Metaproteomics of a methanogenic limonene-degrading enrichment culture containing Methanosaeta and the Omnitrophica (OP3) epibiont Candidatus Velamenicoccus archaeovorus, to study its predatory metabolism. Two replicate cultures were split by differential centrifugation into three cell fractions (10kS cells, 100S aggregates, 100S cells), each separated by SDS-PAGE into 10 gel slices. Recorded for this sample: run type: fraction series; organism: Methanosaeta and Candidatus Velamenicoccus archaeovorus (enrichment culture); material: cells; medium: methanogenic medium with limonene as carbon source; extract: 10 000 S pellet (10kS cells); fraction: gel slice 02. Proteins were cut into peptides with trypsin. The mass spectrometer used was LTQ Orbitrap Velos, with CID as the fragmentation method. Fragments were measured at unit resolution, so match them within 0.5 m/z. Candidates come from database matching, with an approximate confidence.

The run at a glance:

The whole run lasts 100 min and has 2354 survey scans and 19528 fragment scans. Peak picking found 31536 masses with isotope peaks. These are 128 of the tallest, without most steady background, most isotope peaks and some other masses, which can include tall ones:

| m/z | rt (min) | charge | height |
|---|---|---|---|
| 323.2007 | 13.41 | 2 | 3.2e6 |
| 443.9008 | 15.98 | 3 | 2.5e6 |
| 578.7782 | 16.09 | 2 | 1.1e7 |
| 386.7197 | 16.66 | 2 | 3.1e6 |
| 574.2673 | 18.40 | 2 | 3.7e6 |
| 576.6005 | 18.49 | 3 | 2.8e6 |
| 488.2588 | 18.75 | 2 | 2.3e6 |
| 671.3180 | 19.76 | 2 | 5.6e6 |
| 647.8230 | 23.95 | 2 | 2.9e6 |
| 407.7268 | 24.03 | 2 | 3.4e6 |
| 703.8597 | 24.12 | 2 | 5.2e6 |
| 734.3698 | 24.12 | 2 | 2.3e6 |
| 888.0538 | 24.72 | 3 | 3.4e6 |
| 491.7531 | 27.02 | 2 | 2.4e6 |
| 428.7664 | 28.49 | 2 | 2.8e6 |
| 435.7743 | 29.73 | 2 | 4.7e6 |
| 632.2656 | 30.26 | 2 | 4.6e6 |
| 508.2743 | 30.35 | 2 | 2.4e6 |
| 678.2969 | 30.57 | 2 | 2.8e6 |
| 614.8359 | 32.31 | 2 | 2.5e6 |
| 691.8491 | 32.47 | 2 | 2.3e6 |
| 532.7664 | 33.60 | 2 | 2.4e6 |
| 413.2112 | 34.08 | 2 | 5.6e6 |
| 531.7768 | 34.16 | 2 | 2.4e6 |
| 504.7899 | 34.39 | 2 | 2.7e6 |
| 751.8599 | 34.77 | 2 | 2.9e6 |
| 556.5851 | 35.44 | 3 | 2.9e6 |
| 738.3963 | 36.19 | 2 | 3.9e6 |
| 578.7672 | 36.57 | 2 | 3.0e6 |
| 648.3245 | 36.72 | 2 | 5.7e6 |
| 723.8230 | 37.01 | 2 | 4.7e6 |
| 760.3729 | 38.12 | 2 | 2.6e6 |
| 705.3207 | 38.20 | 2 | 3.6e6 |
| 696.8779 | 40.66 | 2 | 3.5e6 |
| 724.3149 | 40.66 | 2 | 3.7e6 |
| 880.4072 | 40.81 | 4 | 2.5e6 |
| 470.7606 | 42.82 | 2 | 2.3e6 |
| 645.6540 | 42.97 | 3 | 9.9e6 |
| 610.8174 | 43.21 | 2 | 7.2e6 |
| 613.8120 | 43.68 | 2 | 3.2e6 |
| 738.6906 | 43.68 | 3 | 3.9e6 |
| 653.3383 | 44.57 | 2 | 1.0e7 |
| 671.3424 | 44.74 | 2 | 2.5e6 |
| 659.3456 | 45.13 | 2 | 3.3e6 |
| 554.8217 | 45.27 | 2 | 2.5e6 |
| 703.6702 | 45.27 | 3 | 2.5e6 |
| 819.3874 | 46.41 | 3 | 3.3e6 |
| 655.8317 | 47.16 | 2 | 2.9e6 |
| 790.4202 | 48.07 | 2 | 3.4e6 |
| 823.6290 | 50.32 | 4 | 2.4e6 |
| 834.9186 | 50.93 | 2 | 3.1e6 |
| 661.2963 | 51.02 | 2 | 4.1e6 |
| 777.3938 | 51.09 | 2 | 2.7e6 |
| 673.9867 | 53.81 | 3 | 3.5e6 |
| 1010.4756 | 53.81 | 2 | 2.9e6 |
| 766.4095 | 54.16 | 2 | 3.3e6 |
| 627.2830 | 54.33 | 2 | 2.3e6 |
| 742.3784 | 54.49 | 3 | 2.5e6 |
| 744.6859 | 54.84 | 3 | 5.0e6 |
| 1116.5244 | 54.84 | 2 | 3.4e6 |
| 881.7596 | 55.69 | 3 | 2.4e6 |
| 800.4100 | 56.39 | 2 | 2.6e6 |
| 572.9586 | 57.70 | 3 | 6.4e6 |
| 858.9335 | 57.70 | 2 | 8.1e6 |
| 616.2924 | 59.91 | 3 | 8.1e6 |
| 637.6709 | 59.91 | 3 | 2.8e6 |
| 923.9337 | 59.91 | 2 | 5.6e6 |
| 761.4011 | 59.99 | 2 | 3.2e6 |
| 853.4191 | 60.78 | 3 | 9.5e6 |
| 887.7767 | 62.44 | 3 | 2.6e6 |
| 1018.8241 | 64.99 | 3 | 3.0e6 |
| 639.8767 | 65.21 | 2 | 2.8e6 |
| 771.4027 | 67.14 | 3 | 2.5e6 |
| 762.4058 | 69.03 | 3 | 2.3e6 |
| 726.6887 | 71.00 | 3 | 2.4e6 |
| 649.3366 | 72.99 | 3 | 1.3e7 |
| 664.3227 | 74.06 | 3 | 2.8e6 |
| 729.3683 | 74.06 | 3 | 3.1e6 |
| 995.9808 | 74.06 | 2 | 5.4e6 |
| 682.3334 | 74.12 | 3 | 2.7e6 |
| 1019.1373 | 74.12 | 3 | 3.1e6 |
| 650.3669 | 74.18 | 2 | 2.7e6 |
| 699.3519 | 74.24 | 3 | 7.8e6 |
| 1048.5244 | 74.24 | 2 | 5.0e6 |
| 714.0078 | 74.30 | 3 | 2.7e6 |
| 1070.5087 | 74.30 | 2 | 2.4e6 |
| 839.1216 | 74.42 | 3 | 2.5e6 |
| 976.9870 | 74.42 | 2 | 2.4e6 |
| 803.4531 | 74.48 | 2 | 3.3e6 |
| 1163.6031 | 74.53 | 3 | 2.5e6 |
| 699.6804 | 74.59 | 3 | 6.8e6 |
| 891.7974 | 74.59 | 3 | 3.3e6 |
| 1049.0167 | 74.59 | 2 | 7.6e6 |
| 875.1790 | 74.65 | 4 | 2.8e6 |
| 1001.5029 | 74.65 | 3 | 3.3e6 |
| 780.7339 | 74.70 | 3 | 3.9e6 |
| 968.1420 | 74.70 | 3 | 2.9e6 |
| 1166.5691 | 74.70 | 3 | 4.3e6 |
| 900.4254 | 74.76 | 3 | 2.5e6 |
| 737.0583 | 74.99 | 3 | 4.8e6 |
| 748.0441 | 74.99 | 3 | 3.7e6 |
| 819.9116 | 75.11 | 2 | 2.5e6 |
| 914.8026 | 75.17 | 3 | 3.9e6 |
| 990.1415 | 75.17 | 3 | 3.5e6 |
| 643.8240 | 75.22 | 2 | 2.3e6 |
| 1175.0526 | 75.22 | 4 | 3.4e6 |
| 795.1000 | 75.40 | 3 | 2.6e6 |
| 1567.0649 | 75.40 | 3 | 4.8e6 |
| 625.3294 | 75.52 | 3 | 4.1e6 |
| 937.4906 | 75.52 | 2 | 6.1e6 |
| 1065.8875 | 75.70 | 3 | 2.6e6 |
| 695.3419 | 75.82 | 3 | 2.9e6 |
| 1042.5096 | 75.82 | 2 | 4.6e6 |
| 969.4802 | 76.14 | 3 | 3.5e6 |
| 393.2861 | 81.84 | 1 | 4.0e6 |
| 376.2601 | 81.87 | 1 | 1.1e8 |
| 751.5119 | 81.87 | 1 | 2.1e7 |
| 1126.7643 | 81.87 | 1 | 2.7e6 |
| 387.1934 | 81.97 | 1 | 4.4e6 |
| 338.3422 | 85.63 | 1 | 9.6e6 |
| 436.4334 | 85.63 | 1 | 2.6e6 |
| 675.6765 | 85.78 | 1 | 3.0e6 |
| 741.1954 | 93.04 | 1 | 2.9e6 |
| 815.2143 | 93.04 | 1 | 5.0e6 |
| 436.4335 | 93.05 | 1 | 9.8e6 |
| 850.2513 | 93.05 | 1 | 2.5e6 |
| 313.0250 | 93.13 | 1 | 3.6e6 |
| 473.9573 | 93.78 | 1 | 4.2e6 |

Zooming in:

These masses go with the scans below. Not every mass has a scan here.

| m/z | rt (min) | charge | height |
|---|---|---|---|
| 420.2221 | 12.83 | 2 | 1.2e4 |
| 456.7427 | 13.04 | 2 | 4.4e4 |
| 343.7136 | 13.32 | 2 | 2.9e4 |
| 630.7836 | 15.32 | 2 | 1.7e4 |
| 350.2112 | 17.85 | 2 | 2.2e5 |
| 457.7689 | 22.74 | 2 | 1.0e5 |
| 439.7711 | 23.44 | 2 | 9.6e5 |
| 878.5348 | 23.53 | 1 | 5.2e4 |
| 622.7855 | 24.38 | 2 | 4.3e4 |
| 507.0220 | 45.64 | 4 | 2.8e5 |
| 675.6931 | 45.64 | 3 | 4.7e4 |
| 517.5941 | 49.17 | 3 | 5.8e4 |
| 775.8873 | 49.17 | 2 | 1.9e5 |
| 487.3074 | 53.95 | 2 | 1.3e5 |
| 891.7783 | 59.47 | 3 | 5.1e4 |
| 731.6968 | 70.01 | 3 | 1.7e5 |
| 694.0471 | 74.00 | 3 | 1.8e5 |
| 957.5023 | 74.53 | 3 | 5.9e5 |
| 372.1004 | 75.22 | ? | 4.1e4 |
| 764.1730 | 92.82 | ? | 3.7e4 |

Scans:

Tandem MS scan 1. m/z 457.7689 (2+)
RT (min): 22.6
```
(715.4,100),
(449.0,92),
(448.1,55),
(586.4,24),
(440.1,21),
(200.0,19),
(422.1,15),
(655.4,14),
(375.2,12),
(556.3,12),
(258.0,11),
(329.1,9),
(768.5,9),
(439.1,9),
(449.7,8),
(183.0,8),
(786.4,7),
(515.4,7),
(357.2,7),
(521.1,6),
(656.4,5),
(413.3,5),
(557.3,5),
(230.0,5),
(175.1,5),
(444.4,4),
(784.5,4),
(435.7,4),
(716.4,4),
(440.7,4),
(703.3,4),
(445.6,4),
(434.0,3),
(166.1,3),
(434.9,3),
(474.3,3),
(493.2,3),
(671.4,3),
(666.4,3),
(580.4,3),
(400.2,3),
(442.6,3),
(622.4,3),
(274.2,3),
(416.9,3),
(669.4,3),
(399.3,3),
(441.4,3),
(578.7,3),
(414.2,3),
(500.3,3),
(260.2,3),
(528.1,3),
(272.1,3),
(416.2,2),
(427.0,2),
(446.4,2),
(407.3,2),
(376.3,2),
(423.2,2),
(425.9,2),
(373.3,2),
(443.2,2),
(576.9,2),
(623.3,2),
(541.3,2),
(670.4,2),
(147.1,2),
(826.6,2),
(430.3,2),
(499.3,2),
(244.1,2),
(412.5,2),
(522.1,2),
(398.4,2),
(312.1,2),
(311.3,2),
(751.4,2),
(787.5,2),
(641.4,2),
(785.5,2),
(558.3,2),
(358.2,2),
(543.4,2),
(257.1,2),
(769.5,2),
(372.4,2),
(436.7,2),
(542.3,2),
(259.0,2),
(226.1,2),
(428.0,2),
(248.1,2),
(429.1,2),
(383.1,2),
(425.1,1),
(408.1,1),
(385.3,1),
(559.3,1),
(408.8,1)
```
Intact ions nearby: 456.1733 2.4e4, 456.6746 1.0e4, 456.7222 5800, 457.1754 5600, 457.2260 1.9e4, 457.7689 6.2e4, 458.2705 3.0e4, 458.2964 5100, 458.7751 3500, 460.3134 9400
Top candidate: AQEAAALIK, high, 99%
Identified fragments:
147.1 y1
260.2 y2
373.3 y3
444.4 y4
515.4 y5
586.4 y6
715.4 y7
422.1 y8++
200.0 b2
329.1 b3
400.2 b4
655.4 b7
768.5 b8
183.0 b2-NH3
312.1 b3-NH3
449.0 precursor-H2O++
449.7 precursor-NH3++
656.4 b7 isotope
716.4 y7 isotope
769.5 b8 isotope

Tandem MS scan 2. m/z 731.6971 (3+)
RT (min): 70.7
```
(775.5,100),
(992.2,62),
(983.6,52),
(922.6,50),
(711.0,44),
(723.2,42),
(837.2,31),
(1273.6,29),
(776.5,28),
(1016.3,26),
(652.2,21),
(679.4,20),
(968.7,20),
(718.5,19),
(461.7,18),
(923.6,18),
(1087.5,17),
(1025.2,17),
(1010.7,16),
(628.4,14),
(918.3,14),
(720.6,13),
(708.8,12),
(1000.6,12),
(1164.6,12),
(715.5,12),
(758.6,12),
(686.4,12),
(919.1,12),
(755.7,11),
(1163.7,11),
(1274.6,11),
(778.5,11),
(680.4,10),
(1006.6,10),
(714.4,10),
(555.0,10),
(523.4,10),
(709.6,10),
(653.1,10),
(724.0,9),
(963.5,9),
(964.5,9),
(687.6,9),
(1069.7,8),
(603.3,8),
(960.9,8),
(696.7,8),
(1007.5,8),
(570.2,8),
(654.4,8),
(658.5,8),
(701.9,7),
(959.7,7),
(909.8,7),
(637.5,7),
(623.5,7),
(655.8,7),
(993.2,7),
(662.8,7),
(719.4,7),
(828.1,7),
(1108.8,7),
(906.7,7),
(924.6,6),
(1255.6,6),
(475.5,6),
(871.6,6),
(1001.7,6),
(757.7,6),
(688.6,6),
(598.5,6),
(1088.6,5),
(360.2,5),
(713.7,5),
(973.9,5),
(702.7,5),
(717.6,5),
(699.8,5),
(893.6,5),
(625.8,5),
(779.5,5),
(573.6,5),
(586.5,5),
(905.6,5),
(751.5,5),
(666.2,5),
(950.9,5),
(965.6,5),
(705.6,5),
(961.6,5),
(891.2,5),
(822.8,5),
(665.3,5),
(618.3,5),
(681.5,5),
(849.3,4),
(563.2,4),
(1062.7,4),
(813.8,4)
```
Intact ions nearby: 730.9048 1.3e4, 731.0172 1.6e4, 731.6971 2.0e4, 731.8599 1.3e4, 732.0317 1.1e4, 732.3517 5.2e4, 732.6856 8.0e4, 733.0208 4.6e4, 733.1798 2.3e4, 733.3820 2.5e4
Top candidate: no peptide assigned

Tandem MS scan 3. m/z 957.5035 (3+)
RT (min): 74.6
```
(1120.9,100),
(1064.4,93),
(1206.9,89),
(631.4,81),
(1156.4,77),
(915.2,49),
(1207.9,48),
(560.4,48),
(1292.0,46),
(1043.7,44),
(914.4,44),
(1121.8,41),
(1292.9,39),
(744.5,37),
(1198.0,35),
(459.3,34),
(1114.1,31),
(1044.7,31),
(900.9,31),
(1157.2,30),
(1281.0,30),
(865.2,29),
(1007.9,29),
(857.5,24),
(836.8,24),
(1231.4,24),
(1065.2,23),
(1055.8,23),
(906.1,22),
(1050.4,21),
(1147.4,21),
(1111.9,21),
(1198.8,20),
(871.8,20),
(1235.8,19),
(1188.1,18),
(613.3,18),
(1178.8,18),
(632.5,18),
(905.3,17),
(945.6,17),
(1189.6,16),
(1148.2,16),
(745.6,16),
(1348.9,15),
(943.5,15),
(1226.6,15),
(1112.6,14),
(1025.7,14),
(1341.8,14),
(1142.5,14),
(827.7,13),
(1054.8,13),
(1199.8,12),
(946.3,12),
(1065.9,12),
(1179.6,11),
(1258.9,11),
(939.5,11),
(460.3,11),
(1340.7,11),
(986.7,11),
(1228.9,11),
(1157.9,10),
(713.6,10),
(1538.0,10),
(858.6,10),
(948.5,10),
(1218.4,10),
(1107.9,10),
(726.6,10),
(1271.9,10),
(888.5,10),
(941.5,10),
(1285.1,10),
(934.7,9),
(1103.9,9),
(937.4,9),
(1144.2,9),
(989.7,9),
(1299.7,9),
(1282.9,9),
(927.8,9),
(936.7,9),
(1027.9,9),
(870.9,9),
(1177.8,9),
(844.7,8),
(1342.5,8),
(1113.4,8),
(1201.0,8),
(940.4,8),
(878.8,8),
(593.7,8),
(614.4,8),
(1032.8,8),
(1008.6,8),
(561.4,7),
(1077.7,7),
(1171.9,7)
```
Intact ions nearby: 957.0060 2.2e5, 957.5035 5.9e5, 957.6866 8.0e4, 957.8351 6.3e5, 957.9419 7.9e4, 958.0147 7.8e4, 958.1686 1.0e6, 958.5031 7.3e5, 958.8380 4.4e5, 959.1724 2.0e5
Top candidate: KGILADDPFQTIDQEGVGELIATGINR, high, 99%
Identified fragments:
459.3 y4
560.4 y5
631.4 y6
744.5 y7
857.5 y8
986.7 y9
1043.7 y10
1199.8 y12
593.7 b11++
1299.7 b12
865.2 b16++
914.4 b17++
1064.4 b20++
1120.9 b21++
1156.4 b22++
1206.9 b23++
1292.0 b25++
1348.9 b26++
939.5 b9-H2O
1147.4 b22-H2O++
460.3 y4 isotope
561.4 y5 isotope
632.5 y6 isotope
745.6 y7 isotope
858.6 y8 isotope
940.4 b9-H2O isotope
1044.7 y10 isotope

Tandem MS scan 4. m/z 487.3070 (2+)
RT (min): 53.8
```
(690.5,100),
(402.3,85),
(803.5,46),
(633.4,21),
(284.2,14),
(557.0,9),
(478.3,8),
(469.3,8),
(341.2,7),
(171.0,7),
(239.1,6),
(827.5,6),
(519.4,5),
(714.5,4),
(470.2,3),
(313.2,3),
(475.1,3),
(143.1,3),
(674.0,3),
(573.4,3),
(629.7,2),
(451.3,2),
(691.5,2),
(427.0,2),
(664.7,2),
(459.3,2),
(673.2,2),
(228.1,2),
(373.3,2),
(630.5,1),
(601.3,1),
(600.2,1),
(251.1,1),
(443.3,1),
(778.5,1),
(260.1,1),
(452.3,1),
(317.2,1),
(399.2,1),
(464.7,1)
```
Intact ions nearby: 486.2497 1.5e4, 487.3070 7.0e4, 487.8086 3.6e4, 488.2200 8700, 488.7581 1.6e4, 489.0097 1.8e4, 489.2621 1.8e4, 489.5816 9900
Top candidate: GLIGPYLLK, high, 99%
Identified fragments:
373.3 y3
633.4 y5
690.5 y6
803.5 y7
402.3 y7++
171.0 b2
284.2 b3
341.2 b4
601.3 b6
714.5 b7
827.5 b8
519.4 y4-NH3
143.1 a2
313.2 a4
573.4 a6
478.3 precursor-H2O++
691.5 y6 isotope

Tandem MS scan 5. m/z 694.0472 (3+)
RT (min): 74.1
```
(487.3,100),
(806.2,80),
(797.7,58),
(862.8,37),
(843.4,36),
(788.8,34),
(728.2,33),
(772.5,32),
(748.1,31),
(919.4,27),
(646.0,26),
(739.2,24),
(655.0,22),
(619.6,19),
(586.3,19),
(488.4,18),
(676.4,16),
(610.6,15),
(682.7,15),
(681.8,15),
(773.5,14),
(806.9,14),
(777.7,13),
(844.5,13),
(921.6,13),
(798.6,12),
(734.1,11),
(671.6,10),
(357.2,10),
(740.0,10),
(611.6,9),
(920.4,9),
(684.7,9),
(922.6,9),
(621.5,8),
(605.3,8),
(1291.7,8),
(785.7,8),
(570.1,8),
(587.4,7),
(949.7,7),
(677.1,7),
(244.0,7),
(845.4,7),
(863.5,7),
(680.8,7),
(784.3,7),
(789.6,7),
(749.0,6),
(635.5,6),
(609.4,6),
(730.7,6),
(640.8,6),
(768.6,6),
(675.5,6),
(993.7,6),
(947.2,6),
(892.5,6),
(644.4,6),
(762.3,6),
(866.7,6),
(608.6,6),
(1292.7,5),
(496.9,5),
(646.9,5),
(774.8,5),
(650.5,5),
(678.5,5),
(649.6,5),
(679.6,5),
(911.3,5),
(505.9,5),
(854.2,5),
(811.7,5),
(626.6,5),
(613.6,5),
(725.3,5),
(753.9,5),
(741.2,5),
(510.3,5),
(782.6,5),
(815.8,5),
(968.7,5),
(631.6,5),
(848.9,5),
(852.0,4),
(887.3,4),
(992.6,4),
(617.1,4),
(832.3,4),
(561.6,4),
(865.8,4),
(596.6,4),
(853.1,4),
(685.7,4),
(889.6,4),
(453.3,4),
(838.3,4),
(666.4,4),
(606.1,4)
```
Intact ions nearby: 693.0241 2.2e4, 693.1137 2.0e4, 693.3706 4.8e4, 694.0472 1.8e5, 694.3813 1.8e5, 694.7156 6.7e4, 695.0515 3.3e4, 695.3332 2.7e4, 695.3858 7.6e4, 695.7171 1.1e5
Top candidate: QDLLGVIRDQVAWVPASGR, high, 99%
Identified fragments:
487.3 y5
586.3 y6
772.5 y7
843.4 y8
671.6 y12++
728.2 y13++
777.7 y14++
806.2 y15++
862.8 y16++
919.4 y17++
357.2 b3
505.9 b9++
619.6 b11++
655.0 b12++
748.1 b13++
797.7 b14++
992.6 b9-H2O
1291.7 b12-NH3
488.4 y5 isotope
587.4 y6 isotope
773.5 y7 isotope
844.5 y8 isotope
1292.7 b12-NH3 isotope

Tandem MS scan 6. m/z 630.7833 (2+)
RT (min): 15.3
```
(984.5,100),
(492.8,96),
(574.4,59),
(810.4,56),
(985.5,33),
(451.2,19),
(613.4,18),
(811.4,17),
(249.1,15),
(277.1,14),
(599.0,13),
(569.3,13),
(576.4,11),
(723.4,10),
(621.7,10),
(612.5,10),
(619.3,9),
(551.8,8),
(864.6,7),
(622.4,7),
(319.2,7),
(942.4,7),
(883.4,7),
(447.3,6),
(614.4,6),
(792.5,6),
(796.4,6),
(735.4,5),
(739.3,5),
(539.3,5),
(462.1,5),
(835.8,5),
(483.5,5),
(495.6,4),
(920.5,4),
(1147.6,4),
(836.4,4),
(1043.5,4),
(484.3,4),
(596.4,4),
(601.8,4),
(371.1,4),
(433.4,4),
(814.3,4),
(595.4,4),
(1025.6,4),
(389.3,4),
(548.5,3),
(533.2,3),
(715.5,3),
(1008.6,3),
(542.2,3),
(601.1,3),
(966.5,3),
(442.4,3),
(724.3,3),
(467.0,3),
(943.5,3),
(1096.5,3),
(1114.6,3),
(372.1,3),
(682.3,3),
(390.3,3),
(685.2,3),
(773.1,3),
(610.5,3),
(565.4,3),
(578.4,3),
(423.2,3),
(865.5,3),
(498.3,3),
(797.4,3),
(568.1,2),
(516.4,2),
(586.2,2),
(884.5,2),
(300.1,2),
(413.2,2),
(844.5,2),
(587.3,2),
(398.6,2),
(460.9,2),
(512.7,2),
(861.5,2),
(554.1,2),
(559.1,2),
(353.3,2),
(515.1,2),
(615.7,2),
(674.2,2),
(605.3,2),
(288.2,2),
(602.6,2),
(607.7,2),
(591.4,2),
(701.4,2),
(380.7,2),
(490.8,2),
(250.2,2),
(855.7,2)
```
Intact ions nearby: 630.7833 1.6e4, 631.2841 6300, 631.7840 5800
Top candidate: IYC[Propionamide]SM[Oxidation]EGATAK, high, 99%
Identified fragments:
319.2 y3
390.3 y4
447.3 y5
576.4 y6
723.4 y7
810.4 y8
984.5 y9
492.8 y9++
1147.6 y10
574.4 y10++
277.1 b2
451.2 b3
814.3 b6
942.4 b8
1043.5 b9
1114.6 b10
966.5 y9-H2O
1096.5 b10-H2O
249.1 a2
423.2 a3
621.7 precursor-H2O++
724.3 y7 isotope
811.4 y8 isotope
943.5 b8 isotope
985.5 y9 isotope

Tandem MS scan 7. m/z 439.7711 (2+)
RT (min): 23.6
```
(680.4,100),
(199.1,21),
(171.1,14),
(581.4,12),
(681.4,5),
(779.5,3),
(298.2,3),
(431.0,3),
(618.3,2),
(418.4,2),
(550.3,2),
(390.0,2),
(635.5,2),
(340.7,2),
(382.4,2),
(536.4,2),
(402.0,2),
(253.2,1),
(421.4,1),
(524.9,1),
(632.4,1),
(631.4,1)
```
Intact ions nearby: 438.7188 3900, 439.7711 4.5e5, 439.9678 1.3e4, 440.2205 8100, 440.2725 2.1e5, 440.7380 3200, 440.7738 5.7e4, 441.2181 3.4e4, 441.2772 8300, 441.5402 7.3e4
Top candidate: VVVYVATK, high, 99%
Identified fragments:
418.4 y4
581.4 y5
680.4 y6
779.5 y7
199.1 b2
298.2 b3
631.4 b6
171.1 a2
431.0 precursor-H2O++
681.4 y6 isotope

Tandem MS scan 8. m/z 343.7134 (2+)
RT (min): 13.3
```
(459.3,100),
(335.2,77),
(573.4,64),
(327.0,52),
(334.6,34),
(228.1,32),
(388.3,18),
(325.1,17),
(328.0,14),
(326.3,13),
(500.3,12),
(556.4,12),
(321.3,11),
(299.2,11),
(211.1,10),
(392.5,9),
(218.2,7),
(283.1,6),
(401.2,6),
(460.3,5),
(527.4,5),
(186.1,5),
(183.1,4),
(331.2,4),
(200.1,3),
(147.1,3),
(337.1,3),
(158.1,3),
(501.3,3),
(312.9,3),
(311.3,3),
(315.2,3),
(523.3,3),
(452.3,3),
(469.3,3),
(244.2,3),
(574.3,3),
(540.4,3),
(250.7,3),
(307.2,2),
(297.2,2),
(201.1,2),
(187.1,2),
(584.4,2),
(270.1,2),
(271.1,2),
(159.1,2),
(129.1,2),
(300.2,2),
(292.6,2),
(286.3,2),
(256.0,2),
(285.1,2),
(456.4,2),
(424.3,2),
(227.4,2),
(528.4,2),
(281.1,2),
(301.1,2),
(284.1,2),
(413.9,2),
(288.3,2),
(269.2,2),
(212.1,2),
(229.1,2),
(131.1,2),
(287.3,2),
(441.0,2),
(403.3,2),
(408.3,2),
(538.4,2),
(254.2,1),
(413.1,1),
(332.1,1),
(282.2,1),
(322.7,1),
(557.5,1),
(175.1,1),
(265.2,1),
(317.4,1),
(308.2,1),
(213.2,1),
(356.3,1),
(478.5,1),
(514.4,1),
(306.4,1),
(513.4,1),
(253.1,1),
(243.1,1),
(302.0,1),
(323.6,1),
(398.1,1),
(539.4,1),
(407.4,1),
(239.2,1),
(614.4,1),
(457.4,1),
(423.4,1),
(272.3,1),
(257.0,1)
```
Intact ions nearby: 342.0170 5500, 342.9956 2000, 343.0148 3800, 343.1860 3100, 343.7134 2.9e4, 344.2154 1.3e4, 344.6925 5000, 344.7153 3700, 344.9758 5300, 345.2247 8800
Top candidate: INAGIAK, fairly high, 95%
Identified fragments:
147.1 y1
218.2 y2
331.2 y3
388.3 y4
459.3 y5
573.4 y6
228.1 b2
299.2 b3
469.3 b5
540.4 b6
556.4 y6-NH3
211.1 b2-NH3
452.3 b5-NH3
523.3 b6-NH3
334.6 precursor-H2O++
460.3 y5 isotope
557.5 y6-NH3 isotope
574.3 y6 isotope

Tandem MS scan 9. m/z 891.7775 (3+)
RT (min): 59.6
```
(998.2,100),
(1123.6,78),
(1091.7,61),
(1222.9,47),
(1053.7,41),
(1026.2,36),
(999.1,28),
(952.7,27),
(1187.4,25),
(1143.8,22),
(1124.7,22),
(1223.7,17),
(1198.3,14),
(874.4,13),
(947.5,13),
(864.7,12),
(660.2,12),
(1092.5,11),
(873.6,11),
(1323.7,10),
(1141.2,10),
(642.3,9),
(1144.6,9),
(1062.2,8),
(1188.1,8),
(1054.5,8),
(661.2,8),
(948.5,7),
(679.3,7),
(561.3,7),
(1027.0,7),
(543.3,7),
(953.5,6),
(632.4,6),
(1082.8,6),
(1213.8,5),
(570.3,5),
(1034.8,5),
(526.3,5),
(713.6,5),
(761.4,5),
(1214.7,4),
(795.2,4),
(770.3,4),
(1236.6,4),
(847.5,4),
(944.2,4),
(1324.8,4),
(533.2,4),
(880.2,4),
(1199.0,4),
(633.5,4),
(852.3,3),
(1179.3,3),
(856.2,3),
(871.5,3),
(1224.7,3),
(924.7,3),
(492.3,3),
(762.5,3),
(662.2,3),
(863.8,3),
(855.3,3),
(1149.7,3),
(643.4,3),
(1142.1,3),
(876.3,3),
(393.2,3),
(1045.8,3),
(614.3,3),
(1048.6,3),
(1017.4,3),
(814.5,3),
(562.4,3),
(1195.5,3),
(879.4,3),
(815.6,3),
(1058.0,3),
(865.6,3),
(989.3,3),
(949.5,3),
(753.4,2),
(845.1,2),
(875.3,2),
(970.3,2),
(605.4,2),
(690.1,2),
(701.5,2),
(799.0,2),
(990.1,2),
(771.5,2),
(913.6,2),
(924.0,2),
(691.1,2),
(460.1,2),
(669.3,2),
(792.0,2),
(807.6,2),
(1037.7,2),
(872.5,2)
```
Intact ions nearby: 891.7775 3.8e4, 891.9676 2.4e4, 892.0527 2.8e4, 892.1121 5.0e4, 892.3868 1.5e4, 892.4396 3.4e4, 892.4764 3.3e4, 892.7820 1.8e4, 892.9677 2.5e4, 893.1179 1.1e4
Top candidate: TQASYQPIPVYHNNIWEAPAFAR, high, 99%
Identified fragments:
393.2 y3
561.3 y5
632.4 y6
761.4 y7
947.5 y8
998.2 y17++
1062.2 y18++
1143.8 y19++
1187.4 y20++
1222.9 y21++
679.3 b6
1141.2 b20++
562.4 y5 isotope
948.5 y8 isotope

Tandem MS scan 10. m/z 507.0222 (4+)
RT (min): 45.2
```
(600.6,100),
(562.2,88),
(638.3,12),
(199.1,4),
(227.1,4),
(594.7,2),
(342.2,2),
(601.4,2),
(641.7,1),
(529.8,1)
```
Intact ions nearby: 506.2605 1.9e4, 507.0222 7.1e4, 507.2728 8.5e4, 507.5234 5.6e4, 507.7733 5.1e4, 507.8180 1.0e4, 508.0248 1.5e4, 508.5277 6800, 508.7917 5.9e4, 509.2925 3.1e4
Top candidate: LLDPPLHEFVPHQQQAR, fairly high, 90%
Identified fragments:
562.2 y14+++
600.6 y15+++
638.3 y16+++
227.1 b2
342.2 b3
199.1 a2

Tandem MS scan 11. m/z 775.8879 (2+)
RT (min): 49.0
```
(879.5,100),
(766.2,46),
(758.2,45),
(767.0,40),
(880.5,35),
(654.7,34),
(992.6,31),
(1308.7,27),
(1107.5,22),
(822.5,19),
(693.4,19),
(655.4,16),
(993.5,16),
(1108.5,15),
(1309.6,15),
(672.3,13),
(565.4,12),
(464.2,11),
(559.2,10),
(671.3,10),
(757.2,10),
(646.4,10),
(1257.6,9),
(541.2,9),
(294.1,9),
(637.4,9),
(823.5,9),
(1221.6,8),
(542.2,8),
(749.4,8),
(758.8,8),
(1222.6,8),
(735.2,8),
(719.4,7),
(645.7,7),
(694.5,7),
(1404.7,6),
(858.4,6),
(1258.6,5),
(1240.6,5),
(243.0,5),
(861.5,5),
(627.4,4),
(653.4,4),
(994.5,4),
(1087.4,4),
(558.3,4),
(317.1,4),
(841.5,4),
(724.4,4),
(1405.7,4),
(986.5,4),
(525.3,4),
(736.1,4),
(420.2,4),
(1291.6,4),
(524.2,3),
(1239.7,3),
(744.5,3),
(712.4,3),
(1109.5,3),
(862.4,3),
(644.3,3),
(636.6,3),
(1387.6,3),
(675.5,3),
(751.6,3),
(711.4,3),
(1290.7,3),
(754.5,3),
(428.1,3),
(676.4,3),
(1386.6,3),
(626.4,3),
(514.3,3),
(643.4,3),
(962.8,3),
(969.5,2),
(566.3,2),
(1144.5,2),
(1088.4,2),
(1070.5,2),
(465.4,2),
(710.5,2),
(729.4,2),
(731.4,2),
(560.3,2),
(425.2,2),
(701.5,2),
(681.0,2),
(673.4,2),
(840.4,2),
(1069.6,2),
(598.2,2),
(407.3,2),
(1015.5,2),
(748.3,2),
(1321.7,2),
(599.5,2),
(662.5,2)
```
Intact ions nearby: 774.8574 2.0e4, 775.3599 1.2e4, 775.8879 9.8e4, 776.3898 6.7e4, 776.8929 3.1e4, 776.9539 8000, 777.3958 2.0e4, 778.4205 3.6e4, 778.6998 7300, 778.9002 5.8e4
Top candidate: LESNDLGEQTGLFK, high, 99%
Identified fragments:
294.1 y2
407.3 y3
464.2 y4
565.4 y5
693.4 y6
822.5 y7
879.5 y8
992.6 y9
1107.5 y10
1221.6 y11
1308.7 y12
654.7 y12++
719.4 y13++
559.2 b5
672.3 b6
729.4 b7
858.4 b8
986.5 b9
1144.5 b11
1257.6 b12
1404.7 b13
861.5 y8-H2O
1290.7 y12-H2O
1291.6 y12-NH3
541.2 b5-H2O
711.4 b7-H2O
712.4 b7-NH3
840.4 b8-H2O
841.5 b8-NH3
1070.5 b10-NH3
1239.7 b12-H2O
1240.6 b12-NH3
1386.6 b13-H2O
1387.6 b13-NH3
644.3 a6
465.4 y4 isotope
560.3 b5 isotope
566.3 y5 isotope
673.4 b6 isotope
694.5 y6 isotope
823.5 y7 isotope
880.5 y8 isotope
993.5 y9 isotope
1108.5 y10 isotope
1222.6 y11 isotope
1258.6 b12 isotope
1309.6 y12 isotope
1405.7 b13 isotope

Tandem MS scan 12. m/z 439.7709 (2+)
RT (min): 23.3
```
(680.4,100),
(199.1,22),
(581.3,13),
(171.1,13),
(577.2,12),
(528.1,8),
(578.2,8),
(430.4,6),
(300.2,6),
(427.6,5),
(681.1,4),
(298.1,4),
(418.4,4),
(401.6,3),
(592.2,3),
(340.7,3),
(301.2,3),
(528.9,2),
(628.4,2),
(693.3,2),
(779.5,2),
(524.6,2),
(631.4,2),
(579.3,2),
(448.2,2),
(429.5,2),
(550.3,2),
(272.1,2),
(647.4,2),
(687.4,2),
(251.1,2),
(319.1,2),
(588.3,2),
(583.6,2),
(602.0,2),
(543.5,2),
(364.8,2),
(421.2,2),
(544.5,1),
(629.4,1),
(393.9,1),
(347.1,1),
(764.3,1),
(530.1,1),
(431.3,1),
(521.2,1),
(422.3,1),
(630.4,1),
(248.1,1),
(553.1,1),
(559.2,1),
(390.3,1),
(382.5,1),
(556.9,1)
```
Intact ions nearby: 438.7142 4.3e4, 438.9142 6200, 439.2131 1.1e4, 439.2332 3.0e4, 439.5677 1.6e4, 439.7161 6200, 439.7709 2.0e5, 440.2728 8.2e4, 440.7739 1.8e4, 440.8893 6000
The same precursor as scan 7 and at about the same time. The peaks in common include scan 7's b2, b3, y4, y5, y6 and y7.
Top candidate: VVVYVATK, high, 99%
Identified fragments:
418.4 y4
581.3 y5
680.4 y6
340.7 y6++
779.5 y7
199.1 b2
298.1 b3
171.1 a2

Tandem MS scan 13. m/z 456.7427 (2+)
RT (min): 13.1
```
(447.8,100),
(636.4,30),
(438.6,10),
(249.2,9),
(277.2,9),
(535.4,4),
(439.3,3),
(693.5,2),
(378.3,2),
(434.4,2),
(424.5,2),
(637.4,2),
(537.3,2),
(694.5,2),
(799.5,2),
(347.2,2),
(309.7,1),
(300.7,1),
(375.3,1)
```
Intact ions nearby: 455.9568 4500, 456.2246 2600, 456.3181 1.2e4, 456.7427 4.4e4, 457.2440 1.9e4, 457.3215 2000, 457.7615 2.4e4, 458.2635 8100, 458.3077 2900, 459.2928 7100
Top candidate: IYTTSATR, high, 99%
Identified fragments:
347.2 y3
434.4 y4
535.4 y5
636.4 y6
277.2 b2
378.3 b3
637.4 b6
249.2 a2
447.8 precursor-H2O++

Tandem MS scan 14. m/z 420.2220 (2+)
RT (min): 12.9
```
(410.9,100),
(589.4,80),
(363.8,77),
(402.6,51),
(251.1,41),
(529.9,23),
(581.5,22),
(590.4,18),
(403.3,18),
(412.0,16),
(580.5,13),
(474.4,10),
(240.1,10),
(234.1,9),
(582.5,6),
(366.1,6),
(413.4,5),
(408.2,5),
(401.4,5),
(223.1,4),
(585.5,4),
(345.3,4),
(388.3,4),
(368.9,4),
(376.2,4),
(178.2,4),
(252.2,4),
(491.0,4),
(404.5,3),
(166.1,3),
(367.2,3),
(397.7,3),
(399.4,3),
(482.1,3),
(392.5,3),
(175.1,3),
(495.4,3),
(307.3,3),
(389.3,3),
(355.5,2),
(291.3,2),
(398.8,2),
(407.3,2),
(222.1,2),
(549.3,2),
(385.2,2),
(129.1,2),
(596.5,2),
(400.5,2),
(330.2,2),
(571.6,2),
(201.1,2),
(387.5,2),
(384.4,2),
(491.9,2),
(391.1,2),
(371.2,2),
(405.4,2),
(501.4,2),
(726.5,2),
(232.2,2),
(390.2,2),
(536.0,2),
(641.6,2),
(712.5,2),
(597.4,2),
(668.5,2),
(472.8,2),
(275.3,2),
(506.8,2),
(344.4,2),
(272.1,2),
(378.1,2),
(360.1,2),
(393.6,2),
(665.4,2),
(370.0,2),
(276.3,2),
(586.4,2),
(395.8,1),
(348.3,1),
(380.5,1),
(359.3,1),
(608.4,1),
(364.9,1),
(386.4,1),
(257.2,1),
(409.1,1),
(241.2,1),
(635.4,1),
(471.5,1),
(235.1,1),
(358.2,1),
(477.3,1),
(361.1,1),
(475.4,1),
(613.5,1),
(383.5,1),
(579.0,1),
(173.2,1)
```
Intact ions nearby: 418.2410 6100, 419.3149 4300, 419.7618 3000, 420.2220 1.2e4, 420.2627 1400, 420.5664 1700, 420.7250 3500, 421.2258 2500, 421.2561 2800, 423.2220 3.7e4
Top candidate: LHDELGR, high, 99%
Identified fragments:
175.1 y1
345.3 y3
474.4 y4
589.4 y5
363.8 y6++
251.1 b2
366.1 b3
495.4 b4
223.1 a2
410.9 precursor-H2O++
475.4 y4 isotope
590.4 y5 isotope

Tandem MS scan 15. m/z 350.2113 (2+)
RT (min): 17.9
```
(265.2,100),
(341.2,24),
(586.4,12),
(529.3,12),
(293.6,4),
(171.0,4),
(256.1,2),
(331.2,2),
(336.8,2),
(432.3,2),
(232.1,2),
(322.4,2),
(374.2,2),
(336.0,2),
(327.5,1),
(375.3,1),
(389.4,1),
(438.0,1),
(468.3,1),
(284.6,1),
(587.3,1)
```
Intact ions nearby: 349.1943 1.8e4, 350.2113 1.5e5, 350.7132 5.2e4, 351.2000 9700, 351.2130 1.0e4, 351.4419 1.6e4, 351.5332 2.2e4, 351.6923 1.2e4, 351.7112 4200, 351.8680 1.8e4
Top candidate: IGPTVGR, high, 99%
Identified fragments:
232.1 y2
331.2 y3
432.3 y4
529.3 y5
265.2 y5++
586.4 y6
293.6 y6++
171.0 b2
468.3 b5
256.1 y5-H2O++
587.3 y6 isotope

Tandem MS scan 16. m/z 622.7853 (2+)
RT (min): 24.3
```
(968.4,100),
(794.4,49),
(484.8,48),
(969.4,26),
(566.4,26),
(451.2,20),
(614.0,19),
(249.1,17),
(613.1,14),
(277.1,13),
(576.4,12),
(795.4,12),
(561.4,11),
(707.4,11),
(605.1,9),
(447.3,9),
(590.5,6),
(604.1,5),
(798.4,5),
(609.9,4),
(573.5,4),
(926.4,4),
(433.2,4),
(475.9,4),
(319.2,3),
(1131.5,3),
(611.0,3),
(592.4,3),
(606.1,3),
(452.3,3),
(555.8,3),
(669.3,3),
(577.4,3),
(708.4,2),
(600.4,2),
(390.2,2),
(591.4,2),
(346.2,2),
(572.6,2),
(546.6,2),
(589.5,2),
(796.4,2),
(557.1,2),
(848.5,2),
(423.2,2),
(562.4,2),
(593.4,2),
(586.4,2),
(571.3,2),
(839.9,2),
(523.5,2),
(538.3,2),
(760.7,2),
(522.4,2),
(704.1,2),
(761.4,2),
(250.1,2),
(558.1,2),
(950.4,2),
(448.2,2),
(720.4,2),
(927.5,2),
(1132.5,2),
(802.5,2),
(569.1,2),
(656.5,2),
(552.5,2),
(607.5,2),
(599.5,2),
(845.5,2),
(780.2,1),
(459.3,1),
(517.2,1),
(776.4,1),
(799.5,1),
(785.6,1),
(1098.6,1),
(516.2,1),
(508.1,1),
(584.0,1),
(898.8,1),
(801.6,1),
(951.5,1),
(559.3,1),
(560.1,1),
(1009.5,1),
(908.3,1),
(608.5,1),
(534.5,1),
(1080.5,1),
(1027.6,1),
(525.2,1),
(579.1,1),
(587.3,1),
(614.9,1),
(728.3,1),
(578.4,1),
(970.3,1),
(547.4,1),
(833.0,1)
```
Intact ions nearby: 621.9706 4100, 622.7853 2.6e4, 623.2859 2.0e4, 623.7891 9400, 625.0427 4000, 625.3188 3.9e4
Compared with scan 6, this peptide measures about 16.00 Da lighter. The peaks in common include that scan's b2, b3, y3, y4, y5 and y6. Moved by the same mass: scan 6's b6 to 798.4, b8 to 926.4, y7 to 707.4, y8 to 794.4, y9 to 968.4.
Top candidate: IYC[Propionamide]SMEGATAK, high, 99%
Identified fragments:
319.2 y3
390.2 y4
447.3 y5
576.4 y6
707.4 y7
794.4 y8
968.4 y9
484.8 y9++
1131.5 y10
566.4 y10++
277.1 b2
451.2 b3
669.3 b5
798.4 b6
926.4 b8
433.2 b3-H2O
249.1 a2
614.0 precursor-H2O++
448.2 y5 isotope
452.3 b3 isotope
577.4 y6 isotope
708.4 y7 isotope
795.4 y8 isotope
799.5 b6 isotope
927.5 b8 isotope
969.4 y9 isotope
1132.5 y10 isotope

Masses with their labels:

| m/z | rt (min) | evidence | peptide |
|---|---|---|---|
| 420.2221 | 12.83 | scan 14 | LHDELGR |
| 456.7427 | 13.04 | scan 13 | IYTTSATR |
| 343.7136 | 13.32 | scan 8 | INAGIAK |
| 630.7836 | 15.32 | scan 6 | IYC[Propionamide]SM[Oxidation]EGATAK |
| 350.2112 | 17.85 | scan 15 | IGPTVGR |
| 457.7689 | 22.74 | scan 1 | AQEAAALIK |
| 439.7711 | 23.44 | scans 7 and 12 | VVVYVATK |
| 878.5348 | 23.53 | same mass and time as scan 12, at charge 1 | VVVYVATK |
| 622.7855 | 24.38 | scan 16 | IYC[Propionamide]SMEGATAK |
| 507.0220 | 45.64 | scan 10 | LLDPPLHEFVPHQQQAR |
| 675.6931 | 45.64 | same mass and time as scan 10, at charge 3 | LLDPPLHEFVPHQQQAR |
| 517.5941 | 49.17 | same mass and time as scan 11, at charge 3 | LESNDLGEQTGLFK |
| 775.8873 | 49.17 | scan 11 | LESNDLGEQTGLFK |
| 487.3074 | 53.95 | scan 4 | GLIGPYLLK |
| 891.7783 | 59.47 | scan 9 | TQASYQPIPVYHNNIWEAPAFAR |
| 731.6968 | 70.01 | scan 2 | unknown |
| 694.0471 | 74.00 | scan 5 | QDLLGVIRDQVAWVPASGR |
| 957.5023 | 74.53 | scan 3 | KGILADDPFQTIDQEGVGELIATGINR |
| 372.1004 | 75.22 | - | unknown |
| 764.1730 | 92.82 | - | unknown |